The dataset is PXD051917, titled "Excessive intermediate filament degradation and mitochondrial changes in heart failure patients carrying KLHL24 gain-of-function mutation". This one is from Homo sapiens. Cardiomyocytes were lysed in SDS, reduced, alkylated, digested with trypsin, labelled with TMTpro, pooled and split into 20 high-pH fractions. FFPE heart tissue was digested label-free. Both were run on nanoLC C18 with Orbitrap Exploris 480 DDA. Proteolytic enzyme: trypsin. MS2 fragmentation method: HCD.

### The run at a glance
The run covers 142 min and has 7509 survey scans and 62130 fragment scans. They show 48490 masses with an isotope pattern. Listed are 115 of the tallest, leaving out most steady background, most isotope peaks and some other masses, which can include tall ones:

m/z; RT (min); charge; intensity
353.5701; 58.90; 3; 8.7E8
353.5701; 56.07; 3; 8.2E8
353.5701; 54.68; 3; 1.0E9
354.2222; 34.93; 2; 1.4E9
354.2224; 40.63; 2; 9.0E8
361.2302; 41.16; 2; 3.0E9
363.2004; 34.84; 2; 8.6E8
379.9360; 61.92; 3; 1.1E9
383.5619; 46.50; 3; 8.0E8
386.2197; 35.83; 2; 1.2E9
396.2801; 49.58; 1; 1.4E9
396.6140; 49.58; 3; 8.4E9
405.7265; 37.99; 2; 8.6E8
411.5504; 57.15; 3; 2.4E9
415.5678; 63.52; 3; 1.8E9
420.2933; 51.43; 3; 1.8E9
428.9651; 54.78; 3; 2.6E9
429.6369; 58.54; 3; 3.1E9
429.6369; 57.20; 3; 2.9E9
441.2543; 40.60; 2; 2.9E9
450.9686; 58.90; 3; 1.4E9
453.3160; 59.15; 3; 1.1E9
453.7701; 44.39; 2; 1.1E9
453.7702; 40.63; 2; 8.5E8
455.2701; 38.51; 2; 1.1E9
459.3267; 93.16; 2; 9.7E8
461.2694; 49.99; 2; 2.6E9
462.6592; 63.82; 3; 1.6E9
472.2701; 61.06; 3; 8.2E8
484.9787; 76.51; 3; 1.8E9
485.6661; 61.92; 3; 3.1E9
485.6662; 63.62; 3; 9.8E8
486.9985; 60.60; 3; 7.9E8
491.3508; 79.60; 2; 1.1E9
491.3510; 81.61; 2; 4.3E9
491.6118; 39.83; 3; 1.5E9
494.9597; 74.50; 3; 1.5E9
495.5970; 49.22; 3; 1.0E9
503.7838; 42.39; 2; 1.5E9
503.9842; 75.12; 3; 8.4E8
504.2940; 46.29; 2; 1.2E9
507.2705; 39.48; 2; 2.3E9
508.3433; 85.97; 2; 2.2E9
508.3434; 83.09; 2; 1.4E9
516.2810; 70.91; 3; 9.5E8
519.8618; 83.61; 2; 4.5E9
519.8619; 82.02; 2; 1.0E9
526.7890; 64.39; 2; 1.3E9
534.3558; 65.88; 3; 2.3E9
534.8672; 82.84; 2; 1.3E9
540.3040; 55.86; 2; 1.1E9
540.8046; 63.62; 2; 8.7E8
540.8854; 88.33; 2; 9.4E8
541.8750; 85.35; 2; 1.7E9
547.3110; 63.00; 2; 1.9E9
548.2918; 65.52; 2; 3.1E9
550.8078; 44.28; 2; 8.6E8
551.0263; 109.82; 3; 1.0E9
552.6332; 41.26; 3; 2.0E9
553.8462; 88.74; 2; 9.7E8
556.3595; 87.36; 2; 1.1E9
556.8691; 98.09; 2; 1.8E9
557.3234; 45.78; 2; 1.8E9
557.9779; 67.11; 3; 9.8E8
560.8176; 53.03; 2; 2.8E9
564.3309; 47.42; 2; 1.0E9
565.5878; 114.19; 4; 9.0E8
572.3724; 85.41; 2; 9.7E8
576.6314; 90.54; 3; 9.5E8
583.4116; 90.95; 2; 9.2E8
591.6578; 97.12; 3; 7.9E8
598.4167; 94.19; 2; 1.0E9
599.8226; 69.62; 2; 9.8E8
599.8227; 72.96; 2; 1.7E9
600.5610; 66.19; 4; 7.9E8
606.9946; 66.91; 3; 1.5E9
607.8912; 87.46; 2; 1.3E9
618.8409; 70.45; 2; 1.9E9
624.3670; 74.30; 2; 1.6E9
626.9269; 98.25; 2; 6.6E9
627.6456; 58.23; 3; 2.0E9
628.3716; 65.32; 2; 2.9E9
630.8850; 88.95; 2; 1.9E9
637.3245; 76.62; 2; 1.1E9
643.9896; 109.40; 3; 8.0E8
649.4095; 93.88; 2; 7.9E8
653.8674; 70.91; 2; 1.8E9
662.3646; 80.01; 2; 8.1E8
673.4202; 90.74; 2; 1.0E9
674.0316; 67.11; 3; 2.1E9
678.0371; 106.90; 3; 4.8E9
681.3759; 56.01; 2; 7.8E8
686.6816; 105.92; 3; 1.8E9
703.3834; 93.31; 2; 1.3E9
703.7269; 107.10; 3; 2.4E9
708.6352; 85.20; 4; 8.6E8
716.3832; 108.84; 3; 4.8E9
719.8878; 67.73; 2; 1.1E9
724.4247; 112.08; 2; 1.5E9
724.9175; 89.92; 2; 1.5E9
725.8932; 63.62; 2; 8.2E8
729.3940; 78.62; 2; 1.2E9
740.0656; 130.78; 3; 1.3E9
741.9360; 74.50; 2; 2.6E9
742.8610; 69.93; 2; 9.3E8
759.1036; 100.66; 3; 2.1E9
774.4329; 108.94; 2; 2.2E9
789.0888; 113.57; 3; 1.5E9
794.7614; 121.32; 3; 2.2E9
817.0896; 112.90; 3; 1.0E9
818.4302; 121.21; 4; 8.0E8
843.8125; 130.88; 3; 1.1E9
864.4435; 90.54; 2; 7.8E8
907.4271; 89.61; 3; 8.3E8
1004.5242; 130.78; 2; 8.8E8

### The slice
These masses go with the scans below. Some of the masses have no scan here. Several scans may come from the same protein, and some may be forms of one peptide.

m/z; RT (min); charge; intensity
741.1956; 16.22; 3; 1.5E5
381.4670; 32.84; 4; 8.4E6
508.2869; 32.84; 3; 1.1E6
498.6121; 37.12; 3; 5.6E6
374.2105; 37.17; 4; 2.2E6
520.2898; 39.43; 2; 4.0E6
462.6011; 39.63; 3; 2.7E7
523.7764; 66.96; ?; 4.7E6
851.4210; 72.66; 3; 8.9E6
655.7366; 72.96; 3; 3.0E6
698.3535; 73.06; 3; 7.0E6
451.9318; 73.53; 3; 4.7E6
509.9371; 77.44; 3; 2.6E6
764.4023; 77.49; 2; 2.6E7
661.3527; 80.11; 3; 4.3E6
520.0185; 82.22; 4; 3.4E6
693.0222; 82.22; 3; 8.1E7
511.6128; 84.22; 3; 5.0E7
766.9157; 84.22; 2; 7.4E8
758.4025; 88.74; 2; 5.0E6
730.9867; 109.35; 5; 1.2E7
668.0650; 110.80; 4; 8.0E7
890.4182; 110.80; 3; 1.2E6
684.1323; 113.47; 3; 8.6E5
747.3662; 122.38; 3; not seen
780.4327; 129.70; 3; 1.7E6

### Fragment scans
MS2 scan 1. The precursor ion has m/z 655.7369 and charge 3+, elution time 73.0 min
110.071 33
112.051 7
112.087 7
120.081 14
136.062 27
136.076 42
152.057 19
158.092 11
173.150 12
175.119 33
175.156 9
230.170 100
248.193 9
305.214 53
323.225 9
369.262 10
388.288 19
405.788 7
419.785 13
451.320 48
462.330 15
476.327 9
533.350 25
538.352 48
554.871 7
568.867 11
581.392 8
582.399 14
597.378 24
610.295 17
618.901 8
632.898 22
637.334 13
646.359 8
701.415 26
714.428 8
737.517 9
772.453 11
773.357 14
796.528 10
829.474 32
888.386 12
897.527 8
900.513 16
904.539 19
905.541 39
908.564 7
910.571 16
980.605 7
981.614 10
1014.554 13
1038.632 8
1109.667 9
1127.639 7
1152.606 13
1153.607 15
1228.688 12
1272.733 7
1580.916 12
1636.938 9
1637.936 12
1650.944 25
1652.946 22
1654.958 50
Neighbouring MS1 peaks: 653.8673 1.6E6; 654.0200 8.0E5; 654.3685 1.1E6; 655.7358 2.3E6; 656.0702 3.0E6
Annotated peaks:
305.21	whole tag
538.35	y2
451.32	y1
136.08	imm(Y)
829.47	y5
701.42	y3
533.35	b4^2+
597.38	b6^2+
632.90	b7^2+
900.51	y6
419.79	b2^2+
1014.55	y7
1228.69	y9
568.87	b5^2+
772.45	y4
369.26	b1^2+
476.33	b3^2+
737.52	b1
714.43	b8^2+
1127.64	y8
ID: [+304.2071]-K[+304.2071]TLNAGAYSK[+304.2071]
Confidence in the match: 99%
Close rivals: none close
Source protein: Palmitoyl-protein thioesterase 1 (PPT1, P50897)

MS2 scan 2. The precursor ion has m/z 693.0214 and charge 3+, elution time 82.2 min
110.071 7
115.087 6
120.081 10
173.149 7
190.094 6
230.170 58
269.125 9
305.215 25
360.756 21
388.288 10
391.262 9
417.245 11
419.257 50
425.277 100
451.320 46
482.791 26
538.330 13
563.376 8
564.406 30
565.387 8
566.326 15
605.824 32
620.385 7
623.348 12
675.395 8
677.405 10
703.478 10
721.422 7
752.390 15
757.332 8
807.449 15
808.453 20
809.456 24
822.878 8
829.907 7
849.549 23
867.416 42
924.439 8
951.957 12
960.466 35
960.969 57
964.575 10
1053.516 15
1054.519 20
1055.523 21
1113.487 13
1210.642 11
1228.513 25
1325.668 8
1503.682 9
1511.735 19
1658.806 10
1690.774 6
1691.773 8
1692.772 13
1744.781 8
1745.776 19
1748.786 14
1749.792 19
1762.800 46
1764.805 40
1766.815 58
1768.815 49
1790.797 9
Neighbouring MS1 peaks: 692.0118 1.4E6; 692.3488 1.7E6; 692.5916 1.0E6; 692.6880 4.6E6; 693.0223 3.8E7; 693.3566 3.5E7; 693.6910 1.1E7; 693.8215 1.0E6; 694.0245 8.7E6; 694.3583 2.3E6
Annotated peaks:
425.28	y4^2+
419.26	b1
451.32	y1
867.42	b5
605.82	y7^2+
564.41	y2
482.79	y5^2+
1228.51	b8
305.22	whole tag
849.55	y4
360.76	y3^2+
1511.74	y10
566.33	b2
752.39	b4
1113.49	b7
538.33	a2
623.35	b3
1210.64	y7
1658.81	y11
120.08	imm(F)
964.58	y5
703.48	y3-NH3
391.26	a1
1325.67	y8
757.33	b10^2+
829.91	y11^2+
ID: [+304.2071]-NFGEDMDDERLK[+304.2071]
Confidence in the match: 99%
Close rivals: none close
Source protein: Polyadenylate-binding protein 1 (PABPC1, P11940) (or a close relative)

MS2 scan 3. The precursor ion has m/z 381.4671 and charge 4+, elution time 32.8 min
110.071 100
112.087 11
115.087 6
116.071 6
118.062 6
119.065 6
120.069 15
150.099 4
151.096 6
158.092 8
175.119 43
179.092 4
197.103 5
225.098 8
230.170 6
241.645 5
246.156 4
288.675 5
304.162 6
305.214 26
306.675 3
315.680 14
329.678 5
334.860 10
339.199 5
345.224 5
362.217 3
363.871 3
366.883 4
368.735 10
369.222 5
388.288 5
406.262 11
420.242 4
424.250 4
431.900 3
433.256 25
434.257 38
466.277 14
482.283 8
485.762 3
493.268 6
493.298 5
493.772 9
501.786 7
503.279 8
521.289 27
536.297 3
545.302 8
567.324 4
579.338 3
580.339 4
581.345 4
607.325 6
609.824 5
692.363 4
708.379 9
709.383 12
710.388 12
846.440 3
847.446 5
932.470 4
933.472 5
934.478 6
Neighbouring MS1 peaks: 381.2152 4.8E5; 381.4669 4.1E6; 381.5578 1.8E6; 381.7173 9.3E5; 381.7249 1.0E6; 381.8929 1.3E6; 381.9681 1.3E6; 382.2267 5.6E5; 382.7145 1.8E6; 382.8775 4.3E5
Annotated peaks:
110.07	imm(H)
175.12	y1
434.26	b1
521.29	b2
305.21	whole tag
433.26	y4^2+
112.09	imm(R-NH3)
406.26	a1
368.74	y3^2+
334.86	y5^3+
545.30	y6^2+
225.10	int. SH
503.28	b2-H2O
158.09	y1-NH3
501.79	y5^2+
493.27	y5-NH3^2+
304.16	y2
493.30	a2
197.10	int. SH-CO
329.68	b3^2+
424.25	y4-H2O^2+
246.16	y3^3+
363.87	y6^3+
536.30	y6-H2O^2+
ID: [+304.2071]-ESHEK[+304.2071]ER
Confidence in the match: 99%
Close rivals: none close
Source protein: Mitochondrial potassium channel (CCDC51, Q96ER9)

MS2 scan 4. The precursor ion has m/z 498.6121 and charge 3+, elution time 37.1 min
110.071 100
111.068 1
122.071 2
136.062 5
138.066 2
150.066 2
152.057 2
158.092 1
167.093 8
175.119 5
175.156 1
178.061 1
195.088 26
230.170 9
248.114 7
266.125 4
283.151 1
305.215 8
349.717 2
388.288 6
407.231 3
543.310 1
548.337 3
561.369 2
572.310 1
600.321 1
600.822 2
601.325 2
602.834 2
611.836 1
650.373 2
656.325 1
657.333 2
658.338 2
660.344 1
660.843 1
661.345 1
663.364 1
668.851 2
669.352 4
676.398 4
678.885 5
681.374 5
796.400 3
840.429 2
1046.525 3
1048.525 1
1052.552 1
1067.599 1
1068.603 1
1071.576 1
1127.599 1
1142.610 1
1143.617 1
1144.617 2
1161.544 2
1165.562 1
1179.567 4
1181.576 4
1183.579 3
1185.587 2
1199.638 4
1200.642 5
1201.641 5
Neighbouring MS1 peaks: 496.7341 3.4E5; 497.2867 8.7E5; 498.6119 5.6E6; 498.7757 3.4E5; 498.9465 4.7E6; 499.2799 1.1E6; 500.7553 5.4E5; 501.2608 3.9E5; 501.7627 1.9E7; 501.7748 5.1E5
Annotated peaks:
110.07	imm(H)
195.09	b2
167.09	a2
305.22	whole tag
248.11	b3-H2O
678.89	y7^2+
681.37	y3
266.13	b3
676.40	int. GAK[+304.2071]D
796.40	y4
407.23	b5^2+
548.34	int. K[+304.2071]D
561.37	int. GAK[+304.2071]
650.37	y6^2+
349.72	b4^2+
663.36	y3-H2O
ID: HGAK[+304.2071]DK[+304.2071]DD
Confidence in the match: 95%
Close rivals: none close
Source protein: Myosin regulatory light polypeptide 9 (MYL9, P24844) (or a close relative)

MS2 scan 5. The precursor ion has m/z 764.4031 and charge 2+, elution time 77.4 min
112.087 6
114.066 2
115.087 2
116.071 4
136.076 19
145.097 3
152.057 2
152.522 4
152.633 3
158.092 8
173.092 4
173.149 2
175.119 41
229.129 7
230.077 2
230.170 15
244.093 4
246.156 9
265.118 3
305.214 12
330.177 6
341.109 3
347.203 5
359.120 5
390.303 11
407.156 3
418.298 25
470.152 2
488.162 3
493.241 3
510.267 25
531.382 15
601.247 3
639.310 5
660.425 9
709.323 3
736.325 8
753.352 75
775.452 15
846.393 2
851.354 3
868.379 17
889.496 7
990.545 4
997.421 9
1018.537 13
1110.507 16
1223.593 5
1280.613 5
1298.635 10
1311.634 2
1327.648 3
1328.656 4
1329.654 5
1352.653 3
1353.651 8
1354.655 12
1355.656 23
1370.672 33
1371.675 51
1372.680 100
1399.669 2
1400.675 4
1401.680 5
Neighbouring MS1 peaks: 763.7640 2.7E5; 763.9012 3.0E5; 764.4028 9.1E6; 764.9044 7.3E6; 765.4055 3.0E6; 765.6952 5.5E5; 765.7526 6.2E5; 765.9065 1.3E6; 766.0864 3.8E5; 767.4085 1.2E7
Annotated peaks:
753.35	y6
175.12	y1
510.27	y4
418.30	b1
136.08	imm(Y)
868.38	y7
1110.51	y9
531.38	b2
775.45	b4
1018.54	b6
305.21	whole tag
390.30	a1
997.42	y8
660.43	b3
246.16	y2
736.33	y6-NH3
158.09	y1-NH3
889.50	b5
229.13	y2-NH3
112.09	imm(R-NH3)
330.18	y3-NH3
347.20	y3
639.31	y5
359.12	int. EDN
244.09	int. NE
990.55	a6
173.09	int. TA
493.24	y4-NH3
488.16	int. EDNE
407.16	int. NEY
341.11	int. EDN-H2O
851.35	y7-NH3
265.12	int. YT
145.10	int. TA-CO
230.08	int. DN
ID: [+304.2071]-LIEDNEYTAR
Confidence in the match: 99%
Close rivals: none close
Source protein: Proto-oncogene tyrosine-protein kinase Src (SRC, P12931) (or a close relative)

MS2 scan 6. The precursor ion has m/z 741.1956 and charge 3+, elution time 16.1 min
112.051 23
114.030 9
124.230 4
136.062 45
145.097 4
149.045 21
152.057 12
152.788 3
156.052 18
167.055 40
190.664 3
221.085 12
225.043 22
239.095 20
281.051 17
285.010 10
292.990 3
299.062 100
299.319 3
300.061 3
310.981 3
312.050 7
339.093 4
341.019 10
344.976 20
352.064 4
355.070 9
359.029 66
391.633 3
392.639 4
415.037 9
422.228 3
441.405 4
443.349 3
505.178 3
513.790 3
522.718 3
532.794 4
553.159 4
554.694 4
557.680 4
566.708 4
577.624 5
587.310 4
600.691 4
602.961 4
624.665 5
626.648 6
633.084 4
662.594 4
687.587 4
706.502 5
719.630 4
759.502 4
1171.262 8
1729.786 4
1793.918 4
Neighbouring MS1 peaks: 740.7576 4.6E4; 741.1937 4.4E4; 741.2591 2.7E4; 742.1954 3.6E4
Annotated peaks: no assignments
ID: unidentified

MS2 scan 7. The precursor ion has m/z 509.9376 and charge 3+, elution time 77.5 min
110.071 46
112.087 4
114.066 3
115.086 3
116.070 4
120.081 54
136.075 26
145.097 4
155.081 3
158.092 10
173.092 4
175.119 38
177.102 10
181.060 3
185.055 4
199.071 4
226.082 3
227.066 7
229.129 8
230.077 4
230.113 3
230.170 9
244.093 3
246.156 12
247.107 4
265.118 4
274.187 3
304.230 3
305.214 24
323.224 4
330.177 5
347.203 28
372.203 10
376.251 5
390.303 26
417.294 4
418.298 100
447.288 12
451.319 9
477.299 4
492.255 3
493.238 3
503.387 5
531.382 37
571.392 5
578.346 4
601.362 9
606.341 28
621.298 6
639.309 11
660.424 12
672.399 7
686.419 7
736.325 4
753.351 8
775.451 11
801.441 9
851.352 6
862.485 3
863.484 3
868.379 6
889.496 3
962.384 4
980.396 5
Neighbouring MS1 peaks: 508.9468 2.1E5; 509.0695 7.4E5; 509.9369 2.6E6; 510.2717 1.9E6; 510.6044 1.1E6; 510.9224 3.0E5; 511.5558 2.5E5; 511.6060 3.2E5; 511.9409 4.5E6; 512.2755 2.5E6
The same neutral mass as scan 5, at another charge and at about the same time. Recurring here: scan 5's b4, b5, y1, y2, y3, y5, y6 and y7.
Annotated peaks:
418.30	b1
175.12	y1
531.38	b2
347.20	y3
390.30	a1
136.08	imm(Y)
305.21	whole tag
246.16	y2
660.42	b3
775.45	b4
639.31	y5
158.09	y1-NH3
753.35	y6
229.13	y2-NH3
621.30	y5-H2O
868.38	y7
851.35	y7-NH3
980.40	y8-NH3
330.18	y3-NH3
503.39	a2
173.09	int. TA
247.11	int. YT-H2O
230.08	int. DN
112.09	imm(R-NH3)
736.33	y6-NH3
265.12	int. YT
145.10	int. TA-CO
226.08	int. NE-H2O
493.24	y4-NH3
244.09	int. NE
889.50	b5
155.08	int. TA-H2O
492.26	y4-H2O
ID: [+304.2071]-LIEDNEYTAR
Confidence in the match: 99%
Close rivals: none close
Source protein: Proto-oncogene tyrosine-protein kinase Src (SRC, P12931) (or a close relative)

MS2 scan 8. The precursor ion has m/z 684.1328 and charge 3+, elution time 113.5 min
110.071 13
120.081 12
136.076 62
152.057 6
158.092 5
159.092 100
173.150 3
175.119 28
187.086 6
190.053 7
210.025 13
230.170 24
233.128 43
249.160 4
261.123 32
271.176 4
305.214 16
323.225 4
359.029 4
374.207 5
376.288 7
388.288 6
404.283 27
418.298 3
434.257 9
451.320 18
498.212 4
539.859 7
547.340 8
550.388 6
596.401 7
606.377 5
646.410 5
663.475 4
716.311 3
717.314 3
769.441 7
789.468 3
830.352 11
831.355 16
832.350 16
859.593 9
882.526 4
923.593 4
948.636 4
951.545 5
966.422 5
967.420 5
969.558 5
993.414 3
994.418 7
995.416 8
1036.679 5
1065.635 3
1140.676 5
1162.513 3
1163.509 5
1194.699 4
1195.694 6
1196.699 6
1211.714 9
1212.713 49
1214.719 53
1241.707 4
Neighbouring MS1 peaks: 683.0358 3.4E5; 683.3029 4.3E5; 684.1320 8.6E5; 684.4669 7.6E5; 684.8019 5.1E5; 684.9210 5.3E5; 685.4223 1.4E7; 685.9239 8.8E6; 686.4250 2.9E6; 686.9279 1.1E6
Annotated peaks:
451.32	y1
305.21	whole tag
859.59	y5
434.26	b1
547.34	b2
539.86	b4^2+
596.40	b5^2+
550.39	y2
646.41	b3
663.48	y3
ID: [+304.2071]-ELVK[+304.2071]LPVIVK[+304.2071]
Confidence in the match: 90%
Close rivals: none close
Source protein: Remodeling and spacing factor 1 (RSF1, Q96T23)

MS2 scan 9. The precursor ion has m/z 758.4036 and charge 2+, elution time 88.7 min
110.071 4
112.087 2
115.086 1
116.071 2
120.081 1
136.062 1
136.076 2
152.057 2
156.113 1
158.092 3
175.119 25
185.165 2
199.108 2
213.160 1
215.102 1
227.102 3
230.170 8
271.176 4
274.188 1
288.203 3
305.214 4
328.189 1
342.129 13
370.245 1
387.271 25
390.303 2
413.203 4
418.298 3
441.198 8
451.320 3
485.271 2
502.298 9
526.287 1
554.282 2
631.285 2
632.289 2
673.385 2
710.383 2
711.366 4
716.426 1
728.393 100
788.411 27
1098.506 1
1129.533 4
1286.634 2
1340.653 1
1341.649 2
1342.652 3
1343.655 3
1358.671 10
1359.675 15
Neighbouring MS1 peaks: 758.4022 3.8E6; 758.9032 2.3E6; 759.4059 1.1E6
Annotated peaks:
728.39	y6
788.41	b5
387.27	y3
175.12	y1
342.13	int. DPE
502.30	y4
441.20	int. PEDV
711.37	y6-NH3
1129.53	b8
271.18	y2-NH3
305.21	whole tag
418.30	b1
227.10	int. PE
288.20	y2
158.09	y1-NH3
554.28	int. PEDVI
710.38	y6-H2O
673.39	b4
185.17	int. VI-CO
390.30	a1
112.09	imm(R-NH3)
485.27	y4-NH3
199.11	int. PE-CO
1098.51	y10
213.16	int. VI
328.19	int. DVI
215.10	int. DV
370.25	y3-NH3
ID: [+304.2071]-LN[-17.0265]GTDPEDVIR
Confidence in the match: 70%
Close rivals: none close
Source protein: Myosin regulatory light polypeptide 9 (MYL9, P24844) (or a close relative), if the peptide is right

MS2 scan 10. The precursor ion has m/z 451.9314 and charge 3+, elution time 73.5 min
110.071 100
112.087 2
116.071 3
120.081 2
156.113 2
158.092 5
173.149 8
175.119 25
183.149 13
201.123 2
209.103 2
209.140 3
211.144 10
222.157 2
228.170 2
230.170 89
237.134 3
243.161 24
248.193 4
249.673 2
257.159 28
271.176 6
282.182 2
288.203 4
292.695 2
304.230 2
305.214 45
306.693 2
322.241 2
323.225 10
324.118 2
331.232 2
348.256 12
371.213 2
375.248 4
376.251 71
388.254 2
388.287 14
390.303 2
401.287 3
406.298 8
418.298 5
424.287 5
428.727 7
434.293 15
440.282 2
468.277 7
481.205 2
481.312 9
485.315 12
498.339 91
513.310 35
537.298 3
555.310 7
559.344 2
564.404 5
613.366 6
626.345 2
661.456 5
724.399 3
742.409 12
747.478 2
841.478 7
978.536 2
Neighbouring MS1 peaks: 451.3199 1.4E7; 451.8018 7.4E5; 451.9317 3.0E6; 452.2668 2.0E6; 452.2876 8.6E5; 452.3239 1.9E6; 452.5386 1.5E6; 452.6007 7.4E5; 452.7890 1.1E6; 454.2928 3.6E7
Annotated peaks:
110.07	imm(H)
498.34	y4
376.25	b1
305.21	whole tag
513.31	b2
257.16	b2^2+
175.12	y1
183.15	int. PL-CO
485.32	a2
742.41	y6
348.26	a1
211.14	int. PL
481.31	y4-NH3
428.73	b5^2+
841.48	y7
271.18	y2-NH3
613.37	y5
158.09	y1-NH3
288.20	y2
209.14	int. HV-CO
401.29	y3
724.40	y6-H2O
237.13	int. HV
371.21	b4^2+
481.21	int. HVED
306.69	b3^2+
112.09	imm(R-NH3)
978.54	y8
249.67	y4^2+
ID: [+304.2071]-AHVEDPLLR
Confidence in the match: 99%
Close rivals: none close
Source protein: A-kinase anchor protein 6 (AKAP6, Q13023)

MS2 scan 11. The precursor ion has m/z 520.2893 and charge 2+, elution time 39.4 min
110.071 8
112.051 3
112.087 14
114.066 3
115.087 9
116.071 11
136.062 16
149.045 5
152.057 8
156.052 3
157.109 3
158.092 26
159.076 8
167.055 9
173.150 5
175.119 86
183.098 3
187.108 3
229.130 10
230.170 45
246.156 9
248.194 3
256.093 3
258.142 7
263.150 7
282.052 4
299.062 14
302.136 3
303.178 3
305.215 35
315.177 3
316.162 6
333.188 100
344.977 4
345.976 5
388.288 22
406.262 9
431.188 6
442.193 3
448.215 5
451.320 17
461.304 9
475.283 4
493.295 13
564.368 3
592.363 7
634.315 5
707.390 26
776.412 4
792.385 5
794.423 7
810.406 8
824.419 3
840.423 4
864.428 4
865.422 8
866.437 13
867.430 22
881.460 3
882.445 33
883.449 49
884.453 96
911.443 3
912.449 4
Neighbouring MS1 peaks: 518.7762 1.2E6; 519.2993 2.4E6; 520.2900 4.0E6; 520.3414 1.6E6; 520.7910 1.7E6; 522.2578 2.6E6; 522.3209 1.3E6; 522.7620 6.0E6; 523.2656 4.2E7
Annotated peaks:
333.19	y3
175.12	y1
305.22	whole tag
707.39	b4
158.09	y1-NH3
112.09	imm(R-NH3)
493.30	b2
229.13	y2-NH3
246.16	y2
406.26	b1
794.42	b5
592.36	b3
316.16	y3-NH3
431.19	y4-NH3
448.22	y4
634.32	y6
776.41	b5-H2O
475.28	b2-H2O
315.18	y3-H2O
302.14	int. SVD
564.37	a3
157.11	y1-H2O
ID: [+304.2071]-TSVDSAR
Confidence in the match: 99%
Close rivals: none close
Source protein: Lon protease homolog 2, peroxisomal (LONP2, Q86WA8)

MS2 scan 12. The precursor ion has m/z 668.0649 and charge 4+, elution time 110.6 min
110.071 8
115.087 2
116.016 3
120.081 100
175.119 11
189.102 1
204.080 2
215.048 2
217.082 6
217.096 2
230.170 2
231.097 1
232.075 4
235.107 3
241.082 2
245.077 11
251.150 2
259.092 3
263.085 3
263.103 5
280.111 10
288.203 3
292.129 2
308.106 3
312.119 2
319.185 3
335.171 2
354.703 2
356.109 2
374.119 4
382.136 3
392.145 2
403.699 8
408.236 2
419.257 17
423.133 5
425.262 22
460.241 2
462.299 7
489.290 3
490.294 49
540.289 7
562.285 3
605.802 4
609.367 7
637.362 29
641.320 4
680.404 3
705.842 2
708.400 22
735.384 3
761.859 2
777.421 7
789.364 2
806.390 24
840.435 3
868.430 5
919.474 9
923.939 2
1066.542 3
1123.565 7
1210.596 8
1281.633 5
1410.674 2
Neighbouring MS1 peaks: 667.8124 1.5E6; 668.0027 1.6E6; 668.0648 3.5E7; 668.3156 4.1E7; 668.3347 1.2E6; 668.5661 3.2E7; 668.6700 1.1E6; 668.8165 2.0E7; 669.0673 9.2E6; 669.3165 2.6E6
Annotated peaks:
120.08	imm(F)
490.29	b2
637.36	b3
806.39	y6
708.40	b4
425.26	y3
419.26	b1
175.12	y1
245.08	int. DE
280.11	int. C[+57.0215]F-CO
919.47	y7
110.07	imm(H)
403.70	y6^2+
1210.60	y10
462.30	a2
609.37	a3
1123.57	y9
540.29	y4
217.08	int. DE-CO
868.43	b5
423.13	int. C[+57.0215]FD
263.10	int. FD
1281.63	y11
374.12	int. DEE
232.08	int. AC[+57.0215]
641.32	y11^2+
605.80	y10^2+
680.40	a4
382.14	int. HED
1066.54	y8
562.29	y9^2+
840.44	a5
308.11	int. C[+57.0215]F
259.09	int. EE
288.20	y2
235.11	int. FD-CO
292.13	int. SGF
392.15	int. FDE
789.36	y6-NH3
460.24	y7^2+
335.17	y5^2+
251.15	int. IH
241.08	int. EE-H2O
705.84	y12^2+
408.24	y3-NH3
204.08	int. AC[+57.0215]-CO
1410.67	y12
356.11	int. DEE-H2O
231.10	int. EE-CO
ID: [+304.2071]-NAFAC[+57.0215]FDEEASGFIHEDHLR
Confidence in the match: 99%
Close rivals: none close
Source protein: Myosin regulatory light polypeptide 9 (MYL9, P24844)

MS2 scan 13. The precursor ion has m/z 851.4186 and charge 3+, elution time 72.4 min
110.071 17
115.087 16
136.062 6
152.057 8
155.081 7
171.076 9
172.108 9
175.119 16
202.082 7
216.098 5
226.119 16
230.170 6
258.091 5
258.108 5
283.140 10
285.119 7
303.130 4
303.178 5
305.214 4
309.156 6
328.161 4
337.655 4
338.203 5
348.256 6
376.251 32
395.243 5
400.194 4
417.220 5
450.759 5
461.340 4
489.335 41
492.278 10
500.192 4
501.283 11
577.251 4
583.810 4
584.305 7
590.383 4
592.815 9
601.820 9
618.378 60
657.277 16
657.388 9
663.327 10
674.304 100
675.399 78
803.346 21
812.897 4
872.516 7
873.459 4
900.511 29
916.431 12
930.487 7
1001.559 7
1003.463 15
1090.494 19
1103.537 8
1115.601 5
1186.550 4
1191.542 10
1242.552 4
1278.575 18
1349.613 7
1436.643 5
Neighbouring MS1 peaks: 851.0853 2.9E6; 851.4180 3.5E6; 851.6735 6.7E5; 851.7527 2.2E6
Annotated peaks:
674.30	y5
675.40	b4
618.38	b3
489.34	b2
376.25	b1
900.51	b6
803.35	y6
1090.49	y9
1278.58	y11
657.28	y5-NH3
226.12	int. PQ
175.12	y1
1003.46	y8
916.43	y7
283.14	int. GPQ
1191.54	y10
657.39	b4-H2O
1001.56	b7
285.12	int. TNS-H2O
1349.61	y12
872.52	a6
202.08	int. NS
155.08	int. GP
348.26	a1
216.10	int. TN
303.18	y2
258.09	int. PC[+57.0215]
1115.60	b8
1436.64	y13
417.22	y3
590.38	a3
577.25	y4
303.13	int. TNS
305.21	whole tag
461.34	a2
400.19	y3-NH3
500.19	int. PC[+57.0215]NQ
337.66	y5^2+
ID: [+304.2071]-AIEGPQTNSASTSSLEPC[+57.0215]NQR as its M+1 isotope
Confidence in the match: 99%
Close rivals: none close
Source protein: A-kinase anchor protein 6 (AKAP6, Q13023)

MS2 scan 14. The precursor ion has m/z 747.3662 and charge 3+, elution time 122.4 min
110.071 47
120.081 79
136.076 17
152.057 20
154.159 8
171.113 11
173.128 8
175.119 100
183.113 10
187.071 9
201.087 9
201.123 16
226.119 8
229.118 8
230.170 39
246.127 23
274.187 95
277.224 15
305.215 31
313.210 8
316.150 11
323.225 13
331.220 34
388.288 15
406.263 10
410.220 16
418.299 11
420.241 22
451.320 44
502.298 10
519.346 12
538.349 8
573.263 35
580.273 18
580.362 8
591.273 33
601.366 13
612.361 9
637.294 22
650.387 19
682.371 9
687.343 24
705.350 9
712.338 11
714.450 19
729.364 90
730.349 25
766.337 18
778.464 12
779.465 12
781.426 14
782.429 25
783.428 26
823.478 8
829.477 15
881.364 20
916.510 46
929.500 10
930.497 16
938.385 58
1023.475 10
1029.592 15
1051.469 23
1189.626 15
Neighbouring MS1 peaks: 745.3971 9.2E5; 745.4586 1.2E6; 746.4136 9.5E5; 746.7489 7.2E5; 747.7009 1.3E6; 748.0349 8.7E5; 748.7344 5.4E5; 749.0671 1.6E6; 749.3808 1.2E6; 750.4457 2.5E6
Annotated peaks:
175.12	y1
274.19	y2
729.36	y13-NH3^2+
938.39	b6
916.51	y8
305.22	whole tag
1051.47	b7
637.29	b3
420.24	b1
881.36	b5
714.45	y6
766.34	b4
580.27	b2
201.12	int. IS
829.48	y7
1029.59	y9
1189.63	y10
601.37	y5
171.11	int. GL
316.15	int. ISD
183.11	int. IS-H2O
1023.48	a7
502.30	y4
187.07	int. GE
173.13	int. IS-CO
229.12	int. DL
ID: [+304.2071]-DC[+57.0215]GEDGLC[+57.0215]ISDLVLDVR
Confidence in the match: 99%
Close rivals: none close
Source protein: Integrin alpha-2 (ITGA2, P17301)

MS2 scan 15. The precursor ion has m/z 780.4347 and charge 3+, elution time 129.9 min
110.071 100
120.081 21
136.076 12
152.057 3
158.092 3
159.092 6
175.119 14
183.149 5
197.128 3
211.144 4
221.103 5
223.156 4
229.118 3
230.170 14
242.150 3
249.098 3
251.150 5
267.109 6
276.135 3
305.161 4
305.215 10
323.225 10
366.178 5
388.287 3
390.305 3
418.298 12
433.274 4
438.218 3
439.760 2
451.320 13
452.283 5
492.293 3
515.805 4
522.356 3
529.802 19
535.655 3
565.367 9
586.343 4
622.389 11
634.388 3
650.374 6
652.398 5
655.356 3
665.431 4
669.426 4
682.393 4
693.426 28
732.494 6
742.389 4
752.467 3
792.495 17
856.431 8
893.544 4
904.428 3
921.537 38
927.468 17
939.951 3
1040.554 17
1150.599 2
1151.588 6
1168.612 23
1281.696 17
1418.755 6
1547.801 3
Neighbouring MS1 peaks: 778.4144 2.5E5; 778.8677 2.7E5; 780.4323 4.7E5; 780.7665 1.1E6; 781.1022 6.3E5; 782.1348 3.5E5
Annotated peaks:
110.07	imm(H)
921.54	b6
693.43	b4
1168.61	y10
120.08	imm(F)
529.80	b7^2+
792.50	b5
1281.70	y11
927.47	y8
1040.55	y9
175.12	y1
418.30	b1
136.08	imm(Y)
622.39	b3
305.22	whole tag
565.37	b2
856.43	y7
267.11	int. EH
1151.59	y10-NH3
650.37	b9^2+
1418.76	y12
251.15	int. HL
366.18	int. VEH
223.16	int. HL-CO
665.43	a4
586.34	b8^2+
742.39	y6
305.16	y2-NH3
893.54	a6
1547.80	y13
249.10	int. EH-H2O
492.29	y4
655.36	y5
276.14	int. FGA
229.12	int. VE
390.31	a1
158.09	y1-NH3
242.15	int. LQ
1150.60	y10-H2O
ID: [+304.2071]-LFGAVEHLQLANSYGLFR
Confidence in the match: 99%
Close rivals: none close
Source protein: Lipase maturation factor 2 (LMF2, Q9BU23)

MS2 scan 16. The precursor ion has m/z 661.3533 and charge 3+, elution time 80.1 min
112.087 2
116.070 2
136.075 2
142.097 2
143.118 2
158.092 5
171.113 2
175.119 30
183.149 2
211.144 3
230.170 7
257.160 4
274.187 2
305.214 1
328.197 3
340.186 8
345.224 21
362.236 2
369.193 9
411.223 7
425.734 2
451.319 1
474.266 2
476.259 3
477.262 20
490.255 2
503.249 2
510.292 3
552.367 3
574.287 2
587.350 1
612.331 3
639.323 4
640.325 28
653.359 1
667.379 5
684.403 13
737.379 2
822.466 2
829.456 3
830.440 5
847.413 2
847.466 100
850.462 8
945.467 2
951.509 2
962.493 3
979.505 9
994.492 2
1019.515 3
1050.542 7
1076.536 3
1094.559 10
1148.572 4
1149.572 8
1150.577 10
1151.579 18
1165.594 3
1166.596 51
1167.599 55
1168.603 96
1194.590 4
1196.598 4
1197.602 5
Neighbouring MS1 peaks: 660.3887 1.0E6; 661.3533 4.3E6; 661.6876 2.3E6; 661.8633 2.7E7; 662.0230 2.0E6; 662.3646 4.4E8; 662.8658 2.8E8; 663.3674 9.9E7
Annotated peaks: no assignments
ID: unknown

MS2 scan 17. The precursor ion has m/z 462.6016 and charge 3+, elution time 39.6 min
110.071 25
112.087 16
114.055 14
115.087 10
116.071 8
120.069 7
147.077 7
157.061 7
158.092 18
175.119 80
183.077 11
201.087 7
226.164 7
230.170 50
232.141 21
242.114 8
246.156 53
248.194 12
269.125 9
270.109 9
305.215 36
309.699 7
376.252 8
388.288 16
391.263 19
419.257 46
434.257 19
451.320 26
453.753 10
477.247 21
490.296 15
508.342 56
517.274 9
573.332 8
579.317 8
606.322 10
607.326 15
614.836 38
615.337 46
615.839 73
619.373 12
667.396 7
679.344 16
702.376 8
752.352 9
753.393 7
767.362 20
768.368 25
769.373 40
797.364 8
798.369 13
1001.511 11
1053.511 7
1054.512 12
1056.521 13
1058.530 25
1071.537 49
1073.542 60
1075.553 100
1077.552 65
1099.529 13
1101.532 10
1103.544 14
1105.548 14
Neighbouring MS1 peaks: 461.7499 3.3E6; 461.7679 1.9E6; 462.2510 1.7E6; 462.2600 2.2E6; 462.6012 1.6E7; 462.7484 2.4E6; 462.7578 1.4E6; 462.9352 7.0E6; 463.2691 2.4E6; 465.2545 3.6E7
Annotated peaks:
508.34	y2
246.16	y2-NH3^2+
419.26	b1
305.22	whole tag
451.32	y1
391.26	a1
226.16	y1^2+
ID: [+304.2071]-NSSGDIGK[+304.2071]
Confidence in the match: 80%
Close rivals: none close
Source protein: SPARC-related modular calcium-binding protein 2 (SMOC2, Q9H3U7), if the peptide is right

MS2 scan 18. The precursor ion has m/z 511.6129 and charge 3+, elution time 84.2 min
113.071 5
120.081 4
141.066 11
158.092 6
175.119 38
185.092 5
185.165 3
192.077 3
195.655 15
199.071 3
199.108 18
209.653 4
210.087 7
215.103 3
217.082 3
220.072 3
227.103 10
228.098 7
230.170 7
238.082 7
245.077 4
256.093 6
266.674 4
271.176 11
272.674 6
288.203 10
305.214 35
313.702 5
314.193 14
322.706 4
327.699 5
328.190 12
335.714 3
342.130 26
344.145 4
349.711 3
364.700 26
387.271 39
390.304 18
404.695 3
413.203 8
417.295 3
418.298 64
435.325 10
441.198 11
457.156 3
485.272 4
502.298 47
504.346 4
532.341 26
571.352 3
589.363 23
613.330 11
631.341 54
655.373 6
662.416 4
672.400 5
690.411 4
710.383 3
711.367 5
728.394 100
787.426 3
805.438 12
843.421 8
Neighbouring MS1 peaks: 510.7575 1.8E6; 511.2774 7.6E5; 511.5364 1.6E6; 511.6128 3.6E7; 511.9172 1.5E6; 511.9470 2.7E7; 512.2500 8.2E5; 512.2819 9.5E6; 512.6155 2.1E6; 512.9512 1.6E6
Annotated peaks:
728.39	y6
418.30	b1
631.34	y5
502.30	y4
387.27	y3
175.12	y1
305.21	whole tag
364.70	y6^2+
342.13	int. DPE
532.34	b2
589.36	b3
199.11	int. PE-CO
390.30	a1
805.44	b5
613.33	y5-H2O
441.20	int. PEDV
271.18	y2-NH3
227.10	int. PE
288.20	y2
843.42	y7
158.09	y1-NH3
672.40	b4-H2O
711.37	y6-NH3
504.35	a2
485.27	y4-NH3
690.41	b4
344.15	int. EDV
245.08	int. ED
662.42	a4
215.10	int. DV
710.38	y6-H2O
457.16	int. DPED
217.08	int. TD
199.07	int. TD-H2O
571.35	b3-H2O
787.43	b5-H2O
ID: [+304.2071]-LNGTDPEDVIR
Confidence in the match: 99%
Close rivals: none close
Source protein: Myosin regulatory light polypeptide 9 (MYL9, P24844) (or a close relative)

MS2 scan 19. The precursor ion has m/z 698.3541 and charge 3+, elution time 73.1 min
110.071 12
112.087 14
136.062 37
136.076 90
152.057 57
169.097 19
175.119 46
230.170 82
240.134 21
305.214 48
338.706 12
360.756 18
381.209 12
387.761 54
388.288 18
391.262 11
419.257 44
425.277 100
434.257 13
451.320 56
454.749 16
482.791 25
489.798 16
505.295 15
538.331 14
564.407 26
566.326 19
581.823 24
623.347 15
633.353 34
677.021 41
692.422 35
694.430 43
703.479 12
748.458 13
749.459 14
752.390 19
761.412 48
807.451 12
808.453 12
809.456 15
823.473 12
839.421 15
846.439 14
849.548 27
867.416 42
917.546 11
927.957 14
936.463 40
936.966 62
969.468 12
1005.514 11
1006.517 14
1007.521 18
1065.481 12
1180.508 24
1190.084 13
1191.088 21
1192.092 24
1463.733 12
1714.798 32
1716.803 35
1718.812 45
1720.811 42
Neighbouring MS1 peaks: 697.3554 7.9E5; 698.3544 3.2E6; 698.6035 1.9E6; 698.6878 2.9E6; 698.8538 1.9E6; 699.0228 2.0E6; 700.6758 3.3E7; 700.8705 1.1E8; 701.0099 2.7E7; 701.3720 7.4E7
Against scan 2, the neutral mass is about 16.00 Da heavier. The peaks in common include scan 2's b4, b5, y1, y2, y3^2+, y4, y4^2+ and y5^2+.
Annotated peaks:
425.28	y4^2+
451.32	y1
305.21	whole tag
419.26	b1
867.42	b5
677.02	precursor-CH4SO^3+
849.55	y4
564.41	y2
482.79	y5^2+
1180.51	b8-CH4SO
752.39	b4
566.33	b2
360.76	y3^2+
839.42	a5
623.35	b3
538.33	a2
112.09	imm(R-NH3)
1065.48	b7-CH4SO
1463.73	y10-CH4SO
703.48	y3-NH3
391.26	a1
ID: [+304.2071]-NFGEDM[+15.9949]DDERLK[+304.2071]
Confidence in the match: 99%
Close rivals: none close
Source protein: Polyadenylate-binding protein 1 (PABPC1, P11940) (or a close relative)

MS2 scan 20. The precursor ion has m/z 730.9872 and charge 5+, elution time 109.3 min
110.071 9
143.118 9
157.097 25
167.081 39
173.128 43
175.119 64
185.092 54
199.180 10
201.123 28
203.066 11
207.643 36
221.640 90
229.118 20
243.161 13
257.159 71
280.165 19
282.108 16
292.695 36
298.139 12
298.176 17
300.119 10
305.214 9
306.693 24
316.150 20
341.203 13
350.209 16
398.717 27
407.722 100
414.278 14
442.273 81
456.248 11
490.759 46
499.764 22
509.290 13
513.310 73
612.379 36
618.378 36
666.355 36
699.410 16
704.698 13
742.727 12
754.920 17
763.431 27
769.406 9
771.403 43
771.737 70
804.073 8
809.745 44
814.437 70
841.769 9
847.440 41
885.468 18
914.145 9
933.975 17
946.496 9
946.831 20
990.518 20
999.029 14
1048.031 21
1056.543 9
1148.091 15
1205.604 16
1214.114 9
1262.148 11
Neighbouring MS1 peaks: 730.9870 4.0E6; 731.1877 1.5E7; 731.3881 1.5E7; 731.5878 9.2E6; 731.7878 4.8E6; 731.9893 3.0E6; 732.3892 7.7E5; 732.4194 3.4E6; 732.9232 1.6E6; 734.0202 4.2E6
Annotated peaks:
407.72	b5^2+
221.64	b1^2+
442.27	b1
513.31	b2
257.16	b2^2+
814.44	b5
771.74	y19^3+ isotope
175.12	y1
185.09	int. PS
490.76	b7-H2O^2+
809.75	y20^3+
771.40	y19^3+
173.13	int. SI-CO
847.44	y21^3+
167.08	int. PS-H2O
666.36	y16^3+
612.38	b3
201.12	int. SI
763.43	y12^2+
398.72	b5-H2O^2+
157.10	int. PS-CO
306.69	b3^2+
499.76	b7^2+
1048.03	y17-NH3^2+
316.15	int. LDS
229.12	int. LD
946.83	y24^3+ isotope
990.52	y16-NH3^2+
280.17	int. PSI-H2O
885.47	y14^2+
933.98	y15-NH3^2+
754.92	y12-NH3^2+
298.18	int. PSI
699.41	b4
1205.60	y20-NH3^2+
282.11	int. SDP-H2O
350.21	b4^2+
1148.09	y19-NH3^2+
414.28	a1
999.03	y16^2+
704.70	y17^3+
509.29	y12^3+
341.20	b4-H2O^2+
298.14	int. LDS-H2O
1262.15	y21-NH3^2+
203.07	int. SD
456.25	b6^2+
300.12	int. SDP
1056.54	y17^2+
110.07	imm(H)
769.41	y6-NH3
914.15	y23^3+
305.21	whole tag
946.50	y24^3+
1214.11	y20^2+
ID: [+304.2071]-HAVSDPSILDSLDLNEDEREVLINNINRR
Confidence in the match: 99%
Close rivals: none close
Source protein: Eukaryotic translation initiation factor 2 subunit 1 (EIF2S1, P05198)

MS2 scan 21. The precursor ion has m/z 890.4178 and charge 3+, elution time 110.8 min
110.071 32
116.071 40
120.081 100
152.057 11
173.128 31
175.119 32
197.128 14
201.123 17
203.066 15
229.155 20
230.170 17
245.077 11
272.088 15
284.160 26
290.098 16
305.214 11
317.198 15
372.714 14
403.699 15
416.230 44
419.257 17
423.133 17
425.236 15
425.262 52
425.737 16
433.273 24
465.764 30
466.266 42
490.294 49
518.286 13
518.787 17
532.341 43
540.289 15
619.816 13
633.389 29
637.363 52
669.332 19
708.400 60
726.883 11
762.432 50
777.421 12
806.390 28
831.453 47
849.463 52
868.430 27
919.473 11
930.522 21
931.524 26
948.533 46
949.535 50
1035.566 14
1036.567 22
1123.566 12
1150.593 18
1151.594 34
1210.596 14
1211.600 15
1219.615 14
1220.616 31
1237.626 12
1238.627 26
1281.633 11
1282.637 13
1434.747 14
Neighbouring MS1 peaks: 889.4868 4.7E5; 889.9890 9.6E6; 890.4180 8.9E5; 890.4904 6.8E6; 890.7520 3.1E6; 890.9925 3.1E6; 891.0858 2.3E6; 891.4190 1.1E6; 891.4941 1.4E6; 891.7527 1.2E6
Same neutral mass as scan 12, at another charge and at about the same time. The peaks in common include scan 12's y3, y4, y6, y6^2+, y7, y9, y10 and y11.
Annotated peaks:
120.08	imm(F)
708.40	b4
425.26	y3
637.36	b3
490.29	b2
110.07	imm(H)
175.12	y1
806.39	y6
868.43	b5
669.33	y5
423.13	int. C[+57.0215]FD
419.26	b1
403.70	y6^2+
540.29	y4
1211.60	y10 isotope
1210.60	y10
1282.64	y11 isotope
1123.57	y9
1281.63	y11
919.47	y7
305.21	whole tag
ID: [+304.2071]-NAFAC[+57.0215]FDEEASGFIHEDHLR
Confidence in the match: 99%
Close rivals: none close
Source protein: Myosin regulatory light polypeptide 9 (MYL9, P24844)
Further peaks fit a co-eluting peptide: [+304.2071]-QVTESVSDSITVLP (2+, m/z 889.99): y1 116.07, y2 229.16, b2 532.34, b3 633.39, b4 762.43, b5 849.46, b6 948.53, b7 1035.57, b8 1150.59, b9 1237.63

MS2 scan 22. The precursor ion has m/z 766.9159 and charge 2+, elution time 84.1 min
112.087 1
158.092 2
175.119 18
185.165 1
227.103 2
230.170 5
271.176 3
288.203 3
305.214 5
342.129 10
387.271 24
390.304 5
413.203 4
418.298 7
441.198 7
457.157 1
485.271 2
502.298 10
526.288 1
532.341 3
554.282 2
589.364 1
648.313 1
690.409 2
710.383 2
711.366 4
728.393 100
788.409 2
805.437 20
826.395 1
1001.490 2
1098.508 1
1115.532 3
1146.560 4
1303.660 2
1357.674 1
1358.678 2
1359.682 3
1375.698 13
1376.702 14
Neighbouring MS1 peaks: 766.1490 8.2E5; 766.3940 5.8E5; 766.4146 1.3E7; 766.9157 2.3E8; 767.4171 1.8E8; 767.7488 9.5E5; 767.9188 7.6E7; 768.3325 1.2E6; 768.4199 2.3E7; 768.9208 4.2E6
Same neutral mass as scan 18, at another charge and at about the same time. Recurring here: that scan's b3, b4, b5, y1, y2, y3, y4 and y6.
Annotated peaks:
728.39	y6
387.27	y3
805.44	b5
175.12	y1
342.13	int. DPE
502.30	y4
418.30	b1
441.20	int. PEDV
305.21	whole tag
390.30	a1
1146.56	b8
711.37	y6-NH3
1115.53	y10
532.34	b2
271.18	y2-NH3
288.20	y2
690.41	b4
227.10	int. PE
554.28	int. PEDVI
158.09	y1-NH3
485.27	y4-NH3
710.38	y6-H2O
1001.49	y9
788.41	b5-NH3
457.16	int. DPED
112.09	imm(R-NH3)
589.36	b3
1098.51	y10-NH3
826.40	y7-NH3
ID: [+304.2071]-LNGTDPEDVIR
Confidence in the match: 99%
Close rivals: none close
Source protein: Myosin regulatory light polypeptide 9 (MYL9, P24844) (or a close relative)

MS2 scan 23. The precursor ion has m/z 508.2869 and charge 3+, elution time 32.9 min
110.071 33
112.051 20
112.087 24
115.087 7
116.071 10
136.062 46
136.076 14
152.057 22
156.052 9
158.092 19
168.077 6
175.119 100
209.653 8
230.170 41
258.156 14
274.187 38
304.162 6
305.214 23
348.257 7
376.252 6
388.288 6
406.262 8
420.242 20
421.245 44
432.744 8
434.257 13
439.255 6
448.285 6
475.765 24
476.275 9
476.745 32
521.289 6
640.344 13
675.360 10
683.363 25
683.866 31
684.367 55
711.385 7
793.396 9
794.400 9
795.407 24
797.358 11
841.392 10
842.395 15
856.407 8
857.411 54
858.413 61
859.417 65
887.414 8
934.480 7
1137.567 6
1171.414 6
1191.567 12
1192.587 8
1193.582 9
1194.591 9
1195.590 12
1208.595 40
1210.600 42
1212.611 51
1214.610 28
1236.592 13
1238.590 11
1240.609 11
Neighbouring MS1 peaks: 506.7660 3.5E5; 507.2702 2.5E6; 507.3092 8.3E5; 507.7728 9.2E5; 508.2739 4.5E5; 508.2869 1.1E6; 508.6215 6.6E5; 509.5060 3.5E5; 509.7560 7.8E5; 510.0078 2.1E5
Same neutral mass as scan 3, in a different charge state and at about the same time. Recurring here: that scan's b1, b2, y1 and y2.
Annotated peaks:
175.12	y1
110.07	imm(H)
112.09	imm(R-NH3)
305.21	whole tag
158.09	y1-NH3
434.26	b1
640.34	b3-H2O
406.26	a1
304.16	y2
521.29	b2
ID: [+304.2071]-ESHEK[+304.2071]ER
Confidence in the match: 90%
Close rivals: none close
Source protein: Mitochondrial potassium channel (CCDC51, Q96ER9)

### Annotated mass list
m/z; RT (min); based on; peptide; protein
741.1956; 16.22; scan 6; unassigned; -
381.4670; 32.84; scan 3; [+304.2071]-ESHEK[+304.2071]ER; CCDC51
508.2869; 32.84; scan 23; [+304.2071]-ESHEK[+304.2071]ER; CCDC51
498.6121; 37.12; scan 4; HGAK[+304.2071]DK[+304.2071]DD; MYL9 (or a close relative)
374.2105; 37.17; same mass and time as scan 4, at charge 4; HGAK[+304.2071]DK[+304.2071]DD; MYL9 (or a close relative)
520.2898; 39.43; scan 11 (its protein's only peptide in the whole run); [+304.2071]-TSVDSAR; LONP2 (rests on one peptide)
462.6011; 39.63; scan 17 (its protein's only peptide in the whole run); [+304.2071]-NSSGDIGK[+304.2071] (uncertain); SMOC2, if the peptide is right (rests on one peptide)
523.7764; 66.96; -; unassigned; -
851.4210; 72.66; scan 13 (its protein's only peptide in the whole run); [+304.2071]-AIEGPQTNSASTSSLEPC[+57.0215]NQR as its M+1 isotope; AKAP6 (rests on one peptide)
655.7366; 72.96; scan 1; [+304.2071]-K[+304.2071]TLNAGAYSK[+304.2071]; PPT1
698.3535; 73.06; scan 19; [+304.2071]-NFGEDM[+15.9949]DDERLK[+304.2071]; PABPC1 (or a close relative)
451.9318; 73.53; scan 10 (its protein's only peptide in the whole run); [+304.2071]-AHVEDPLLR; AKAP6 (rests on one peptide)
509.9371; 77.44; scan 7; [+304.2071]-LIEDNEYTAR; SRC (or a close relative)
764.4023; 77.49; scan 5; [+304.2071]-LIEDNEYTAR; SRC (or a close relative)
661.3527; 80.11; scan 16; unassigned; -
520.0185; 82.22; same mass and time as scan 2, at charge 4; [+304.2071]-NFGEDMDDERLK[+304.2071]; PABPC1 (or a close relative)
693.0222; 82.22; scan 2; [+304.2071]-NFGEDMDDERLK[+304.2071]; PABPC1 (or a close relative)
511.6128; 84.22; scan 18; [+304.2071]-LNGTDPEDVIR; MYL9 (or a close relative)
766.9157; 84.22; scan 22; [+304.2071]-LNGTDPEDVIR; MYL9 (or a close relative)
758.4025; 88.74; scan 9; [+304.2071]-LN[-17.0265]GTDPEDVIR (uncertain); MYL9 (or a close relative), if the peptide is right
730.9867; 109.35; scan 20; [+304.2071]-HAVSDPSILDSLDLNEDEREVLINNINRR; EIF2S1
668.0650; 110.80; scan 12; [+304.2071]-NAFAC[+57.0215]FDEEASGFIHEDHLR; MYL9
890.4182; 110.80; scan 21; [+304.2071]-NAFAC[+57.0215]FDEEASGFIHEDHLR; MYL9
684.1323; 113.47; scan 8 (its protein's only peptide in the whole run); [+304.2071]-ELVK[+304.2071]LPVIVK[+304.2071]; RSF1 (rests on one peptide)
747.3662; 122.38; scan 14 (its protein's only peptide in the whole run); [+304.2071]-DC[+57.0215]GEDGLC[+57.0215]ISDLVLDVR; ITGA2 (rests on one peptide)
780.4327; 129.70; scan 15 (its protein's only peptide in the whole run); [+304.2071]-LFGAVEHLQLANSYGLFR; LMF2 (rests on one peptide)

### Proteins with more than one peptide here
- Scans 4, 12, 18, 21 and 22: 3 peptides of Myosin regulatory light polypeptide 9 (MYL9, P24844). These scans cover residues 94-124 and 165-172 of its 172 residues. 2 of the peptides could also come from a close relative. Scan 9 may belong here too.
- Scans 10 and 13: 2 peptides of A-kinase anchor protein 6 (AKAP6, Q13023). These scans cover residues 540-560 and 1492-1500 of its 2319 residues.